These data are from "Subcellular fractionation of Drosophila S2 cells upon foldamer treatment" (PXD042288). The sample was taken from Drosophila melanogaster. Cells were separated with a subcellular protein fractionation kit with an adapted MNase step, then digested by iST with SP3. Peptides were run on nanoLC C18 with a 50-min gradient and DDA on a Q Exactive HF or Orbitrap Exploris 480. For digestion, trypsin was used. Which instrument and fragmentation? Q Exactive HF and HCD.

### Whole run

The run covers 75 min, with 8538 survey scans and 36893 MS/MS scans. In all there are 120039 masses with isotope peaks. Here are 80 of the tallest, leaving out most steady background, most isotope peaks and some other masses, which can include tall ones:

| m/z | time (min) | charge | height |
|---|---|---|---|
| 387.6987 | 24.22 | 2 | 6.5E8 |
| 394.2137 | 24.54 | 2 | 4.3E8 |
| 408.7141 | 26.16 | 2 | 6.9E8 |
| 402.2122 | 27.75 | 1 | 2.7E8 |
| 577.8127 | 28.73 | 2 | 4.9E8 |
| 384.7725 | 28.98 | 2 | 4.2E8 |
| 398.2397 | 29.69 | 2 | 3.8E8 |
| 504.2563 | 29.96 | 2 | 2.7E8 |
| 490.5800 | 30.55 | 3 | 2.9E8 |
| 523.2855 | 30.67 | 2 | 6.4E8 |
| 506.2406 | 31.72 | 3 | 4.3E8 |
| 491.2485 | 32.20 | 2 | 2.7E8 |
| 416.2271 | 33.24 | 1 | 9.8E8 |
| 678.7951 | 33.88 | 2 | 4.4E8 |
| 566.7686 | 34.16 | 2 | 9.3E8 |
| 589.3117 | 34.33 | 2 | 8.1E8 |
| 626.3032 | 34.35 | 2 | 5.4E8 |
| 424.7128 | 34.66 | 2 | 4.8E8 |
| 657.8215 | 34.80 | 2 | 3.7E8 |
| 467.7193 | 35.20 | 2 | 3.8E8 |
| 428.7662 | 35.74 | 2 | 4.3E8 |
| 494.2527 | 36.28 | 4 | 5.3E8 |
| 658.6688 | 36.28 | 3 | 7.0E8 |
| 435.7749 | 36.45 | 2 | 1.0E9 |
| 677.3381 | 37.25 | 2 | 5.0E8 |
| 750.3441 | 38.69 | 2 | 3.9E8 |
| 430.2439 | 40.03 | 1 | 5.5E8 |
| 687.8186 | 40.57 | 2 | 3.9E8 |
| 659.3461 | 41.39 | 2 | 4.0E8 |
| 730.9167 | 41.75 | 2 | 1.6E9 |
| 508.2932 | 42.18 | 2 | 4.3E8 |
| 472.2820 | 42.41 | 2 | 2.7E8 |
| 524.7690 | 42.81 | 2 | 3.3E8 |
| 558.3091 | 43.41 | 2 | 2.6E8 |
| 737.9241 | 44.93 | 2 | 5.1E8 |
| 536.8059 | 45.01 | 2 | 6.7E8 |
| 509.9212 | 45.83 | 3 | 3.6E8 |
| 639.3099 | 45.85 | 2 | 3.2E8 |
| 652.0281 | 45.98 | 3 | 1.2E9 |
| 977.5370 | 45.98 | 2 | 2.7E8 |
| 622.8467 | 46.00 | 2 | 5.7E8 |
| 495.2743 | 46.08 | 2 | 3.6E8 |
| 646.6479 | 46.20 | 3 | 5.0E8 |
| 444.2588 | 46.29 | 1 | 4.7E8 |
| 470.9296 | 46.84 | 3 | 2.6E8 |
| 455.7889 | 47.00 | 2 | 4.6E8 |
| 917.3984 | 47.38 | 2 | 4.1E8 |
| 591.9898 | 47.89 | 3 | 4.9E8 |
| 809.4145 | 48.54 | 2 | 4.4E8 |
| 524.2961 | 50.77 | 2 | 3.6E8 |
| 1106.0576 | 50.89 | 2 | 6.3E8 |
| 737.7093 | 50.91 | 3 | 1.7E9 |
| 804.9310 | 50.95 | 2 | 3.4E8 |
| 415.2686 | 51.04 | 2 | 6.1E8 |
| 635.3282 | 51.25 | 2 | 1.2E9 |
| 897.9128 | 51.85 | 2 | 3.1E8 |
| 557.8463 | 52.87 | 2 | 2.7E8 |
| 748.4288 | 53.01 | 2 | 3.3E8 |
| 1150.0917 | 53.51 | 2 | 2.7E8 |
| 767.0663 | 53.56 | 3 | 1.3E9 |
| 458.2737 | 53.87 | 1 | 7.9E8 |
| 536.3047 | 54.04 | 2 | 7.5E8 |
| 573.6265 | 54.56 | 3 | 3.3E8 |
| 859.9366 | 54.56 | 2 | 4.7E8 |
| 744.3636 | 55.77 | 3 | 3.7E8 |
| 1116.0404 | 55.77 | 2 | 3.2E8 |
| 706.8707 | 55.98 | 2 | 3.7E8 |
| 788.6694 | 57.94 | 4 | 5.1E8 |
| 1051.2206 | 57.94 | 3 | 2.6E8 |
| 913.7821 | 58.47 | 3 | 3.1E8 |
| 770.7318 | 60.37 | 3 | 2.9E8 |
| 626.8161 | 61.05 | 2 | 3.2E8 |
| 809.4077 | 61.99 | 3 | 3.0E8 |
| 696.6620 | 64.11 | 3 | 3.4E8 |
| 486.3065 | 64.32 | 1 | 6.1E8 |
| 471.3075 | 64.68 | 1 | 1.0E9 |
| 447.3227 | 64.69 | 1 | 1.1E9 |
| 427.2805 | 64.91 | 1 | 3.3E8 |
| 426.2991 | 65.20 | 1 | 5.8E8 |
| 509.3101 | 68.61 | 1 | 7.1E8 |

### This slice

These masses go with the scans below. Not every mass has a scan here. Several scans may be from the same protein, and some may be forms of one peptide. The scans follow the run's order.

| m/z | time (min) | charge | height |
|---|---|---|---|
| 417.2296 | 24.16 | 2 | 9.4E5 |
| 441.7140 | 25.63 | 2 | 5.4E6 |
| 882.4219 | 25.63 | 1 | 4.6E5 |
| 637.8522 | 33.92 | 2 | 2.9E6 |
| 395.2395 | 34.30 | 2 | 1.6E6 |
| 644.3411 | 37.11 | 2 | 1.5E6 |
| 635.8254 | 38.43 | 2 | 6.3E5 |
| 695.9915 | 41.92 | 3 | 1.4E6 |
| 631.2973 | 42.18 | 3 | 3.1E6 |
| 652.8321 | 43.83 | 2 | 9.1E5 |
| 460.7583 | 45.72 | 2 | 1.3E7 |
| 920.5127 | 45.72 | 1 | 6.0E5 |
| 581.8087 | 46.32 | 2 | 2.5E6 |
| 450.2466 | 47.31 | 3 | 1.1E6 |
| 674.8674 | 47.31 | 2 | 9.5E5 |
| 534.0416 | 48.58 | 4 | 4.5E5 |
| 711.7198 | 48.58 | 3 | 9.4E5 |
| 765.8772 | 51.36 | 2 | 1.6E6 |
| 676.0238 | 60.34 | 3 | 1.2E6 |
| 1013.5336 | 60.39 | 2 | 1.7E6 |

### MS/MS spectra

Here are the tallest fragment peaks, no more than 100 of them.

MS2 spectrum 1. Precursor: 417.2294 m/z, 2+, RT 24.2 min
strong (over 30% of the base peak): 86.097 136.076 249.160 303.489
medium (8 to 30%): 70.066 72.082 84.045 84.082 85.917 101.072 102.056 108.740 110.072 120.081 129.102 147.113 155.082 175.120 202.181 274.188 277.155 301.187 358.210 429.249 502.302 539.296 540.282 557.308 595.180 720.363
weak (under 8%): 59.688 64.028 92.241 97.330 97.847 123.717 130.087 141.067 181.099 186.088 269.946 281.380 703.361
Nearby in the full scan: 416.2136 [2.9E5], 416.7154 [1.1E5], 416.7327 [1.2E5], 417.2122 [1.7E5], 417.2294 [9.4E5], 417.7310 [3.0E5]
Labelled peaks: 147.11 [y1 +K], 301.19 [y3 +PG], 358.21 [y4 +G], 429.25 [y5 +A], 557.31 [y6 +Q], 720.36 [y7 +Y], 277.16 [b2 +LY], 129.10 [y1-H2O], 130.09 [y1-NH3], 540.28 [y6-NH3], 249.16 [a2], 155.08 [GP internal], 70.07 [imm(P)], 84.05 [imm(Q-NH3)], 84.08 [imm(K-NH3)], 86.10 [imm(L/I)], 101.07 [imm(Q)], 136.08 [imm(Y)]
Top hit: LYQAGPGK - almost certain

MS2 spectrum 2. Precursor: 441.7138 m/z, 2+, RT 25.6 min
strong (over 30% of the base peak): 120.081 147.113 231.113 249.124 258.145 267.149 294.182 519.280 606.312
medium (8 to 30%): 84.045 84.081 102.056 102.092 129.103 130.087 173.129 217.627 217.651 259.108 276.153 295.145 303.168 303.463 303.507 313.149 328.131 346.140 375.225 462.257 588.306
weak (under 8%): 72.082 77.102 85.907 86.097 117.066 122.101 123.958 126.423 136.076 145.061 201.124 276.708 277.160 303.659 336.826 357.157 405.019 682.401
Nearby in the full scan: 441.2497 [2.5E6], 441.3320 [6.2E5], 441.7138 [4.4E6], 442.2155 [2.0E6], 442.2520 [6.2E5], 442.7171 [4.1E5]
Labelled peaks: 147.11 [y1 +K], 276.15 [y2 +E], 375.23 [y3 +V], 462.26 [y4 +S], 519.28 [y5 +G], 606.31 [y6 +S], 303.66 [y6++], 129.10 [y1-H2O], 130.09 [y1-NH3], 258.15 [y2-H2O], 588.31 [y6-H2O], 295.15 [y6-NH3++], 259.11 [b2-H2O], 346.14 [b3-H2O], 102.06 [a1], 249.12 [a2], 117.07 [SG-CO internal], 145.06 [SG internal], 72.08 [imm(V)], 84.05 [imm(E-H2O)], 84.08 [imm(K-NH3)], 120.08 [imm(F)]
Top hit: EFSGSVEK - almost certain

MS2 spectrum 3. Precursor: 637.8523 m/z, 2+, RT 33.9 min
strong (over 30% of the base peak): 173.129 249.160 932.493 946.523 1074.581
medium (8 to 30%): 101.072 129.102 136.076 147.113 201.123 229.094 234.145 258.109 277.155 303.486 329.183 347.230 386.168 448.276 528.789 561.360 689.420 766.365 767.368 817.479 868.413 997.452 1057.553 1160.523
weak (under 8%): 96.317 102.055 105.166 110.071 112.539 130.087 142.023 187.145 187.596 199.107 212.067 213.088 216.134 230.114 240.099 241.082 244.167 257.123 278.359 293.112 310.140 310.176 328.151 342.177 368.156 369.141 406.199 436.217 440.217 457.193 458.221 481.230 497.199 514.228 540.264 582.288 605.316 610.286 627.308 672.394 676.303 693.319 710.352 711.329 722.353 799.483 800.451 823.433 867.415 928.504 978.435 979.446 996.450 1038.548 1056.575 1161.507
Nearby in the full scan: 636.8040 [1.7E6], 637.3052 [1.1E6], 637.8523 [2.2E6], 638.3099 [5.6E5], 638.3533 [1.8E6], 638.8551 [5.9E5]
Labelled peaks: 147.11 [y1 +K], 234.15 [y2 +S], 347.23 [y3 +L], 448.28 [y4 +T], 561.36 [y5 +L], 689.42 [y6 +Q], 817.48 [y7 +Q], 946.52 [y8 +E], 1074.58 [y9 +Q], 201.12 [b2 +TV], 329.18 [b3 +Q], 458.22 [b4 +E], 129.10 [y1-H2O], 130.09 [y1-NH3], 216.13 [y2-H2O], 672.39 [y6-NH3], 800.45 [y7-NH3], 928.50 [y8-H2O], 1056.58 [y9-H2O], 1057.55 [y9-NH3], 528.79 [y9-H2O++], 440.22 [b4-H2O], 173.13 [a2], 230.11 [QE-CO internal], 240.10 [QE-H2O internal], 257.12 [QQ internal], 258.11 [QE internal], 368.16 [QEQ-H2O internal], 386.17 [QEQ internal], 514.23 [QEQQ internal], 101.07 [imm(Q)], 102.06 [imm(E)]
Top hit: TVQEQQLTLSK - almost certain
Probable second peptide in the scan: IYETPETEYK, 2+, precursor 636.80. Ions: 277.16 [b2], 310.18 [y2], 406.20 [b3], 540.26 [y4], 766.37 [y6], 867.42 [y7], 996.45 [y8]

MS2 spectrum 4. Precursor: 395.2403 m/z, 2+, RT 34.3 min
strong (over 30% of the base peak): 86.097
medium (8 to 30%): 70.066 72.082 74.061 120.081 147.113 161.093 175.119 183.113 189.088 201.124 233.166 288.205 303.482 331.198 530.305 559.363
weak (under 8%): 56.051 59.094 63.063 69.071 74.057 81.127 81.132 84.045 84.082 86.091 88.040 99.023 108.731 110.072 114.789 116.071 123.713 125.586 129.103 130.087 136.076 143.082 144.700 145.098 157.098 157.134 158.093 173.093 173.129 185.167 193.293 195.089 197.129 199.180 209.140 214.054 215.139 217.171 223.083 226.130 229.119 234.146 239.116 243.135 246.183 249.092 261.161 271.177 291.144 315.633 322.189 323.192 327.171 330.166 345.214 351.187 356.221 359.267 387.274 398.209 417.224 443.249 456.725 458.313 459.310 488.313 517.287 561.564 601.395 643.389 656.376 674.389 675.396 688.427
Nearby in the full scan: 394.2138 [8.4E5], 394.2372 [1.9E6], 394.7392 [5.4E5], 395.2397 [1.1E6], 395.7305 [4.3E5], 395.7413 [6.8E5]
Labelled peaks: 147.11 [y1 +K], 246.18 [y2 +V], 359.27 [y3 +L], 488.31 [y4 +E], 601.40 [y5 +I], 688.43 [y6 +S], 189.09 [b2 +TS], 129.10 [y1-H2O], 130.09 [y1-NH3], 74.06 [a1], 161.09 [a2], 330.17 [SIE internal], 356.22 [IEL internal], 443.25 [SIEL internal], 72.08 [imm(V)], 84.05 [imm(E-H2O)], 84.08 [imm(K-NH3)], 86.10 [imm(L/I)]
Top hit: TSIELVK - almost certain

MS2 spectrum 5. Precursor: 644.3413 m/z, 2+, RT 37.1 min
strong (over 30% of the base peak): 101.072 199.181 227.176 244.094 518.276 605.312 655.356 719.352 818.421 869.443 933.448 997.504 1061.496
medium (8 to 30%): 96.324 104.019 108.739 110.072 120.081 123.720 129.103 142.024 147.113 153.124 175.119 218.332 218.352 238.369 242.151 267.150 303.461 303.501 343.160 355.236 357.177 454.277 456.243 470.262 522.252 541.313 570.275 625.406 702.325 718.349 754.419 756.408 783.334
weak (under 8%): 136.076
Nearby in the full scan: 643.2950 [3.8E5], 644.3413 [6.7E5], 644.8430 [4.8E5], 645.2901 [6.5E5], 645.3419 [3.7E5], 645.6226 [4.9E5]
Labelled peaks: 175.12 [y1 +R], 518.28 [y4 +PVM[+15.9949]], 605.31 [y5 +S], 719.35 [y6 +N], 818.42 [y7 +V], 933.45 [y8 +D], 227.18 [b2 +LL], 355.24 [b3 +Q], 470.26 [b4 +D], 454.28 [y4-CH4SO], 541.31 [y5-CH4SO], 655.36 [y6-CH4SO], 702.33 [y6-NH3], 754.42 [y7-CH4SO], 869.44 [y8-CH4SO], 997.50 [y9-CH4SO], 522.25 [y9-H2O++], 199.18 [a2], 242.15 [LQ internal], 244.09 [QD internal], 343.16 [QDV internal], 357.18 [LQD internal], 456.24 [LQDV internal], 101.07 [imm(Q)]
Top hit: LLQDVNSPVM[+15.9949]R - almost certain

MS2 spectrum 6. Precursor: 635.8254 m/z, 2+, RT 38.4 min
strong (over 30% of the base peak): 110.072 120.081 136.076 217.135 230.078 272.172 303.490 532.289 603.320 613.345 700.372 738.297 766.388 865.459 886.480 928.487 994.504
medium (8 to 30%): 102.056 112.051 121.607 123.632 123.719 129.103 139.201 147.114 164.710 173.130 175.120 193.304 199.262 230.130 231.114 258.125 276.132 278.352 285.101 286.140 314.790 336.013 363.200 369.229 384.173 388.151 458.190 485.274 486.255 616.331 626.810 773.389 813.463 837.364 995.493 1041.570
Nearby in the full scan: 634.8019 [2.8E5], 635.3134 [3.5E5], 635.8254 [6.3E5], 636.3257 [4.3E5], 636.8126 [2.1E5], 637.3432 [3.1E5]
Labelled peaks: 175.12 [y1 +R], 363.20 [y3 +TS], 613.35 [y5 +HI], 700.37 [y6 +S], 813.46 [y7 +I], 928.49 [y8 +D], 1041.57 [y9 +L], 230.08 [b2 +ND], 458.19 [b4 +LD], 110.07 [imm(H)]
Top hit: NDLDISHITSR - almost certain
Probable second peptide in the scan: QFEVYAGSNVR, 2+, precursor 635.32. Ions: 532.29 [y5], 603.32 [y6], 766.39 [y7], 865.46 [y8], 994.50 [y9]

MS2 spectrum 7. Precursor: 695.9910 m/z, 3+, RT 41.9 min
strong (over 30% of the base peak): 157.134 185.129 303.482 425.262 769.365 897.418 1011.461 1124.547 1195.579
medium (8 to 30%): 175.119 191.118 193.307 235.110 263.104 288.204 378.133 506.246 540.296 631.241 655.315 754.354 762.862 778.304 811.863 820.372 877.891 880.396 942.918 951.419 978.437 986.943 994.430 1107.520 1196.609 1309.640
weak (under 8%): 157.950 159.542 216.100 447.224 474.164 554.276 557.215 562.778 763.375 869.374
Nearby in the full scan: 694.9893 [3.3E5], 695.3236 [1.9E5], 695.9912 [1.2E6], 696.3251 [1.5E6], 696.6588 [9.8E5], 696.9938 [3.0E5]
Labelled peaks: 175.12 [y1 +R], 288.20 [y2 +I], 425.26 [y3 +H], 540.30 [y4 +D], 655.32 [y5 +D], 769.37 [y6 +N], 897.42 [y7 +Q], 1011.46 [y8 +N], 1124.55 [y9 +L], 562.78 [y9++], 1195.58 [y10 +A], 1309.64 [y11 +N], 762.86 [y13++ +NT], 820.37 [y14++ +D], 877.89 [y15++ +D], 951.42 [y16++ +F], 986.94 [y17++ +A], 185.13 [b2 +IA], 447.22 [b4 +FD], 880.40 [y7-NH3], 994.43 [y8-NH3], 1107.52 [y9-NH3], 754.35 [y13-NH3++], 811.86 [y14-NH3++], 869.37 [y15-NH3++], 942.92 [y16-NH3++], 978.44 [y17-NH3++], 157.13 [a2], 216.10 [NT internal], 235.11 [FD-CO internal], 263.10 [FD internal], 378.13 [FDD internal]
Top hit: IAFDDNTNALNQNDDHIR - almost certain

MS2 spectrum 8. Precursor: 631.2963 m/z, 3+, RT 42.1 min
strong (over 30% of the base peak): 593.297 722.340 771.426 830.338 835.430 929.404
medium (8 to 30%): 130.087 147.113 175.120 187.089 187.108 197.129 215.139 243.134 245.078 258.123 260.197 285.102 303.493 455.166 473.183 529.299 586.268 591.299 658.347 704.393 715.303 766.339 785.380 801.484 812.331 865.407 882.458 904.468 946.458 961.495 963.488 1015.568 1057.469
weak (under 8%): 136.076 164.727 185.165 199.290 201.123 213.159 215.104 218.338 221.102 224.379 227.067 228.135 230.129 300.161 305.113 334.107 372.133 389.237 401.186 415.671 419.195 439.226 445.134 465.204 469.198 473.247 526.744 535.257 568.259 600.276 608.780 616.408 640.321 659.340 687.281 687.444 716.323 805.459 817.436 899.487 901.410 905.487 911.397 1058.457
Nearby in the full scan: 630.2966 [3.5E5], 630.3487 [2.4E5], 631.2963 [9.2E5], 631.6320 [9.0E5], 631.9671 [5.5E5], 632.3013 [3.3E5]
Labelled peaks: 147.11 [y1 +K], 260.20 [y2 +I], 389.24 [y3 +E], 593.30 [y5 +GM[+15.9949]], 722.34 [y6 +E], 835.43 [y7 +L], 963.49 [y8 +Q], 285.10 [b2 +M[+15.9949]H], 372.13 [b3 +S], 473.18 [b4 +T], 586.27 [b5 +L], 715.30 [b6 +E], 830.34 [b7 +D], 415.67 [b7++], 929.40 [b8 +V], 465.20 [b8++], 1057.47 [b9 +Q], 130.09 [y1-NH3], 529.30 [y5-CH4SO], 771.43 [y7-CH4SO], 899.49 [y8-CH4SO], 946.46 [y8-NH3], 473.25 [y8-H2O++], 221.10 [b2-CH4SO], 455.17 [b4-H2O], 568.26 [b5-H2O], 766.34 [b7-CH4SO], 812.33 [b7-H2O], 865.41 [b8-CH4SO], 911.40 [b8-H2O], 901.41 [a8], 187.11 [DV-CO internal], 197.13 [TL-H2O internal], 215.10 [DV internal], 215.14 [TL internal], 227.07 [ED-H2O internal], 228.14 [VQ internal], 243.13 [LE internal], 245.08 [ED internal], 334.11 [EGM[+15.9949] internal]
Top hit: M[+15.9949]HSTLEDVQLEGM[+15.9949]EIK - almost certain

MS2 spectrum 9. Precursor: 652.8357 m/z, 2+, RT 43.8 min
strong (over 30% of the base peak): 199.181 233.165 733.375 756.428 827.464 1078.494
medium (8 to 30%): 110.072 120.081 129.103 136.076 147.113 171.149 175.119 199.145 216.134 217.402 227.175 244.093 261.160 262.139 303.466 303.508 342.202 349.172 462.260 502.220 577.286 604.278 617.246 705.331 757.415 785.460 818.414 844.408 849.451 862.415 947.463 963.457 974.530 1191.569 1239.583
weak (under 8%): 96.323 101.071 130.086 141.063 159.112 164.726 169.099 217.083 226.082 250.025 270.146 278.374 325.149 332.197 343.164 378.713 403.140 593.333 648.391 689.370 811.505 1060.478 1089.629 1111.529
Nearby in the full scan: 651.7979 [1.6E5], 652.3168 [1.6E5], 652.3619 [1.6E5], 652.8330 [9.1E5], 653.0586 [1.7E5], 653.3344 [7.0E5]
Labelled peaks: 262.14 [y2 +KD], 349.17 [y3 +S], 462.26 [y4 +I], 577.29 [y5 +D], 733.38 [y7 +GV], 862.42 [y8 +E], 963.46 [y9 +T], 1078.49 [y10 +D], 1191.57 [y11 +L], 227.18 [b2 +LL], 342.20 [b3 +D], 844.41 [y8-H2O], 1060.48 [y10-H2O], 199.18 [a2]
Top hit: LLDTEGVDISKD - almost certain

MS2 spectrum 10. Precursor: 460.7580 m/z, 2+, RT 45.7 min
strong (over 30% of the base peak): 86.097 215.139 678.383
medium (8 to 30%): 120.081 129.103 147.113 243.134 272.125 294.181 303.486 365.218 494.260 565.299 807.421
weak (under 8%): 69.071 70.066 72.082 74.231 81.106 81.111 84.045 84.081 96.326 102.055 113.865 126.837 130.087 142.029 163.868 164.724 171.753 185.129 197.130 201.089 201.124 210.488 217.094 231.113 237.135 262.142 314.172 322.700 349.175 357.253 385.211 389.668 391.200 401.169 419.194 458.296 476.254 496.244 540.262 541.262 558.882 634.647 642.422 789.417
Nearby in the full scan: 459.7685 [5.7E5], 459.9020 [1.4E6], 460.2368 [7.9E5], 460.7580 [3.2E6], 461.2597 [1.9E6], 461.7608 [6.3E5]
Labelled peaks: 147.11 [y1 +K], 294.18 [y2 +F], 365.22 [y3 +A], 494.26 [y4 +E], 565.30 [y5 +A], 678.38 [y6 +I], 807.42 [y7 +E], 243.13 [b2 +LE], 129.10 [y1-H2O], 130.09 [y1-NH3], 476.25 [y4-H2O], 789.42 [y7-H2O], 215.14 [a2], 185.13 [IA internal], 201.09 [AE internal], 272.13 [AEA internal], 314.17 [EIA internal], 385.21 [IAEA internal], 419.19 [AEAF internal], 84.05 [imm(E-H2O)], 84.08 [imm(K-NH3)], 86.10 [imm(L/I)], 102.06 [imm(E)], 120.08 [imm(F)]
Top hit: LEIAEAFK - almost certain

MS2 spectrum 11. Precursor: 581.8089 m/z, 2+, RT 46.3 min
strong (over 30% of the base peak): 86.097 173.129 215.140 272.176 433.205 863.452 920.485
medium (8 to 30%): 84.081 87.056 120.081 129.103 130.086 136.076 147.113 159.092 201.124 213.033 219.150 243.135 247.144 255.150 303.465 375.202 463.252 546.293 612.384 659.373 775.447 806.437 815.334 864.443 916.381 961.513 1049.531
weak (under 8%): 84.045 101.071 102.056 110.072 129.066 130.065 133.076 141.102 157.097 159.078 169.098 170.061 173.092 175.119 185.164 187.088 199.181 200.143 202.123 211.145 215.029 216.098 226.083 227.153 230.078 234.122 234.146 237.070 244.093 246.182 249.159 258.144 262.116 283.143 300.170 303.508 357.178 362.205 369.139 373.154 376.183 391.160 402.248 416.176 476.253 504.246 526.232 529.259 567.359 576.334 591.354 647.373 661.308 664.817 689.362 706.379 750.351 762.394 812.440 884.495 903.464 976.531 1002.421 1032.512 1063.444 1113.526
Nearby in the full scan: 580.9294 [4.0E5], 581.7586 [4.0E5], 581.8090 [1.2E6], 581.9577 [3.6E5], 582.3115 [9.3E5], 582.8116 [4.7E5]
Labelled peaks: 147.11 [y1 +K], 376.18 [y3 +ND], 433.21 [y4 +G], 546.29 [y5 +I], 659.37 [y6 +L], 806.44 [y7 +F], 920.49 [y8 +N], 1049.53 [y9 +E], 243.14 [b2 +IE], 357.18 [b3 +N], 504.25 [b4 +F], 129.10 [y1-H2O], 130.09 [y1-NH3], 416.18 [y4-NH3], 529.26 [y5-NH3], 903.46 [y8-NH3], 215.14 [a2], 476.25 [a4], 373.15 [ENF-H2O internal], 375.20 [NFL internal], 391.16 [ENF internal], 84.05 [imm(E-H2O)], 84.08 [imm(K-NH3)], 86.10 [imm(L/I)], 87.06 [imm(N)], 102.06 [imm(E)], 120.08 [imm(F)]
Top hit: IENFLIGNDK - almost certain

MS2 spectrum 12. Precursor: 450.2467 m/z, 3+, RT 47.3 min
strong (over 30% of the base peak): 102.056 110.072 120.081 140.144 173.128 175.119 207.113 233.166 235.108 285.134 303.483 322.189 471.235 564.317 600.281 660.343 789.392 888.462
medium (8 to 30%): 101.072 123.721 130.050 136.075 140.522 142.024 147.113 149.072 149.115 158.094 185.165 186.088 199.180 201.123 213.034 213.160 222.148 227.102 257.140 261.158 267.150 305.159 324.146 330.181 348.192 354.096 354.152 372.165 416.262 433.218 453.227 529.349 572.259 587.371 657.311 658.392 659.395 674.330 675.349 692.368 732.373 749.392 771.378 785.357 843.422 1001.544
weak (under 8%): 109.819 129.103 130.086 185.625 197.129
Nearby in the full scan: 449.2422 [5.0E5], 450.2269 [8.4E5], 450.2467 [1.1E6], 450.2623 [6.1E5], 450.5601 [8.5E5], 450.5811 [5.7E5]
Labelled peaks: 147.11 [y1 +K], 660.34 [y6], 789.39 [y7 +E], 888.46 [y8 +V], 1001.54 [y9 +L], 201.12 [b2 +LS], 348.19 [b3 +F], 129.10 [y1-H2O], 130.09 [y1-NH3], 771.38 [y7-H2O], 330.18 [b3-H2O], 173.13 [a2], 102.06 [imm(E)], 110.07 [imm(H)], 120.08 [imm(F)]
Top hit: LSFLVEGTHFAK - almost certain
Probable second peptide in the scan: HFSVEGQLEFR, 3+, precursor 450.23. Ions: 175.12 [y1], 285.13 [b2], 322.19 [y2], 372.17 [b3], 471.24 [b4], 564.32 [y4], 600.28 [b5], 749.39 [y6], 785.36 [b7]

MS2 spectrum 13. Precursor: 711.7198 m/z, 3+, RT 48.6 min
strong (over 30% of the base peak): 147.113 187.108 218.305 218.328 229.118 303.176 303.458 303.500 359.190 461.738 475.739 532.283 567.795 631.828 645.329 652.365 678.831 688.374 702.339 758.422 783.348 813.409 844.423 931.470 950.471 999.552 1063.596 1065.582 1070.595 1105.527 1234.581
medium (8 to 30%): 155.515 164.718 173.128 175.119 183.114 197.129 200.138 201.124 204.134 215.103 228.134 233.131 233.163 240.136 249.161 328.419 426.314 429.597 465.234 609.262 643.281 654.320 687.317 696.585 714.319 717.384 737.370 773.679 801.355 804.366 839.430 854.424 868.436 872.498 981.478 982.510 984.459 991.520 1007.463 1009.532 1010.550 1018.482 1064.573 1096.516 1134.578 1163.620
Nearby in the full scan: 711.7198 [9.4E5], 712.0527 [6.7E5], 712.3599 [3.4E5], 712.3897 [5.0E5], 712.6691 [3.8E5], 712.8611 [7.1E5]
Labelled peaks: 175.12 [y1 +R], 303.18 [y2 +Q], 645.33 [y5 +NLD], 758.42 [y6 +I], 999.55 [y8 +QL], 1070.60 [y9 +A], 1010.55 [y17++], 813.41 [b7], 950.47 [b8 +H], 475.74 [b8++], 532.28 [b9++ +I], 1134.58 [b10 +A], 567.80 [b10++], 631.83 [b11++ +Q], 688.37 [b12++ +L], 652.37 [y11-NH3++]
Top hit: IAVEREDHIAQLINLDQR - almost certain

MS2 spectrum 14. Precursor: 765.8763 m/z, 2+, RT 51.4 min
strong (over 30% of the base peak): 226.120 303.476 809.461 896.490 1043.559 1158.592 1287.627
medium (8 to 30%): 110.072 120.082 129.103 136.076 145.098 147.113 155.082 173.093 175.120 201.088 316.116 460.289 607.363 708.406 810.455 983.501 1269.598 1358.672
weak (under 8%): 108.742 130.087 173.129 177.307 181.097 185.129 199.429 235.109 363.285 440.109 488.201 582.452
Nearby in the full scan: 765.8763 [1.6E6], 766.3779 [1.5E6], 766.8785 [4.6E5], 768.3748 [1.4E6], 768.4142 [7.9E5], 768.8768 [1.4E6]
Labelled peaks: 175.12 [y1 +R], 460.29 [y4 +SVV], 607.36 [y5 +F], 708.41 [y6 +T], 809.46 [y7 +T], 896.49 [y8 +S], 1043.56 [y9 +F], 1158.59 [y10 +D], 1287.63 [y11 +E], 1358.67 [y12 +A], 173.09 [b2 +AT], 488.20 [b5 +AED], 1269.60 [y11-H2O], 155.08 [b2-H2O], 226.12 [b3-H2O], 145.10 [a2], 201.09 [AE internal], 235.11 [FS internal], 316.12 [AED internal], 120.08 [imm(F)]
Top hit: ATAEDFSTTFSVVR - almost certain

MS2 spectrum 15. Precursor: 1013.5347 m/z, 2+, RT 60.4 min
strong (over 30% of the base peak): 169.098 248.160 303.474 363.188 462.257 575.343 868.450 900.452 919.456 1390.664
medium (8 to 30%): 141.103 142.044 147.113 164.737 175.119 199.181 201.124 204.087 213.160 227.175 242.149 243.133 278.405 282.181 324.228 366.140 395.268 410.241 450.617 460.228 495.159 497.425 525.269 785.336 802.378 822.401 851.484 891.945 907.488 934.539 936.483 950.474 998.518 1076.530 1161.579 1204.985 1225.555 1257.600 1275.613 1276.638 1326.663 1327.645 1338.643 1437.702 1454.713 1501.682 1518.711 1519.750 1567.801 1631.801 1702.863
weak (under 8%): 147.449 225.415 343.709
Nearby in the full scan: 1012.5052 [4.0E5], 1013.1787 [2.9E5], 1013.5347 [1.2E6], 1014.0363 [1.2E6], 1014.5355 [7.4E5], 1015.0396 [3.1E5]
Labelled peaks: 147.11 [y1 +K], 248.16 [y2 +T], 363.19 [y3 +D], 462.26 [y4 +V], 575.34 [y5 +I], 851.48 [y7 +YL], 998.52 [y8 +M[+15.9949]], 1161.58 [y9 +Y], 1275.61 [y10 +N], 1390.66 [y11 +D], 1518.71 [y12 +Q], 1631.80 [y13 +L], 1702.86 [y14 +A], 900.45 [y15++ +P], 227.18 [b2 +IL], 324.23 [b3 +P], 395.27 [b4 +A], 1338.64 [b11], 1257.60 [y10-H2O], 1326.66 [y11-CH4SO], 1454.71 [y12-CH4SO], 1501.68 [y12-NH3], 1567.80 [y13-CH4SO], 868.45 [y15-CH4SO++], 891.95 [y15-NH3++], 199.18 [a2], 141.10 [PA-CO internal], 169.10 [PA internal], 213.16 [IV internal], 242.15 [LQ internal], 282.18 [LPA internal], 410.24 [PALQ internal], 525.27 [PALQD internal]
Top hit: ILPALQDNYM[+15.9949]YLIVDTK - almost certain

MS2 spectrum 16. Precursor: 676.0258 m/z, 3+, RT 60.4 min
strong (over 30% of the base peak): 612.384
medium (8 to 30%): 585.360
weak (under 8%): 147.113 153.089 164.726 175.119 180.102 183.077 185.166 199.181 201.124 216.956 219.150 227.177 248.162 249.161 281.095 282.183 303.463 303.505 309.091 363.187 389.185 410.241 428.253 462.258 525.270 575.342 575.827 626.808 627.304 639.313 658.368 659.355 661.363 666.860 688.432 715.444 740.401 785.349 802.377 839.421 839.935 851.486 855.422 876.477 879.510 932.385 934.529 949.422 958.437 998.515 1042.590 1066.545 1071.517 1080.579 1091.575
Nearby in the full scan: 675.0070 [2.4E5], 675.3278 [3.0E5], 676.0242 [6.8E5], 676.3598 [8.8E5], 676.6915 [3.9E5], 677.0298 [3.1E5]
Same neutral mass as scan 15, in a different charge state and at about the same time. Recurring here: that scan's b2, y1, y2, y3, y4, y5 and y7.
Labelled peaks: 147.11 [y1 +K], 248.16 [y2 +T], 363.19 [y3 +D], 462.26 [y4 +V], 575.34 [y5 +I], 688.43 [y6 +L], 851.49 [y7 +Y], 227.18 [b2 +IL], 934.53 [y8-CH4SO], 199.18 [a2]
Top hit: ILPALQDNYM[+15.9949]YLIVDTK - almost certain

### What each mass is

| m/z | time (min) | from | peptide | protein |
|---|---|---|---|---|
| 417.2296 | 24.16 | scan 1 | LYQAGPGK | aux |
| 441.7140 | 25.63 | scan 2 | EFSGSVEK | AnxB9 |
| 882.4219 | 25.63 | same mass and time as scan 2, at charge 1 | EFSGSVEK | AnxB9 |
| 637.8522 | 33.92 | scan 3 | TVQEQQLTLSK | hydroxyacylglutathione hydrolase (H1UUD4) |
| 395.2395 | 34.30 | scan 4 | TSIELVK | Ced-12 |
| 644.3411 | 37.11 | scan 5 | LLQDVNSPVM[+15.9949]R | Ced-12 |
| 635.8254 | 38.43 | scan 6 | NDLDISHITSR | aux |
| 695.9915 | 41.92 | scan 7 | IAFDDNTNALNQNDDHIR | Ced-12 |
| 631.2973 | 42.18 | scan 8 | M[+15.9949]HSTLEDVQLEGM[+15.9949]EIK | hydroxyacylglutathione hydrolase (H1UUD4) |
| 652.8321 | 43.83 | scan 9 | LLDTEGVDISKD | Ced-12 |
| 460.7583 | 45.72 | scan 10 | LEIAEAFK | AnxB9 |
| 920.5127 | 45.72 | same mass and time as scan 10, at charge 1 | LEIAEAFK | AnxB9 |
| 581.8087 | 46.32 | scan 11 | IENFLIGNDK | aux |
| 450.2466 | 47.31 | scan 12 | LSFLVEGTHFAK | Ced-12 |
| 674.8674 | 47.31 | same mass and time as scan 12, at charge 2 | LSFLVEGTHFAK | Ced-12 |
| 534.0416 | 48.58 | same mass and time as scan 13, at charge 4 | IAVEREDHIAQLINLDQR | Ced-12 |
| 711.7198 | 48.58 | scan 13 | IAVEREDHIAQLINLDQR | Ced-12 |
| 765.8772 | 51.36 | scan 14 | ATAEDFSTTFSVVR | Ced-12 |
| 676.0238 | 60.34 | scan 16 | ILPALQDNYM[+15.9949]YLIVDTK | hydroxyacylglutathione hydrolase (H1UUD4) |
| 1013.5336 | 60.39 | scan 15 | ILPALQDNYM[+15.9949]YLIVDTK | hydroxyacylglutathione hydrolase (H1UUD4) |

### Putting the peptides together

- Scans 1, 6 and 11: 3 peptides of Cyclin-G-associated kinase (aux, Q9VMY8). These scans cover residues 183-192, 410-420 and 631-638 of its 1165 residues.
- Scans 2 and 10: 2 peptides of Annexin B9 (AnxB9, P22464). These scans cover residues 57-64 and 234-241 of its 324 residues.
- Scans 3, 8, 15 and 16: 3 peptides of hydroxyacylglutathione hydrolase (CG4365-RC, H1UUD4). These scans cover residues 90-122 and 140-150 of its 360 residues.
- Scans 4, 5, 7, 9, 12, 13 and 14: 7 peptides of Ced-12 (Ced-12, Q9VKB2). These scans cover residues 16-33, 227-237, 321-338, 414-420, 470-483, 553-564 and 696-707 of its 724 residues.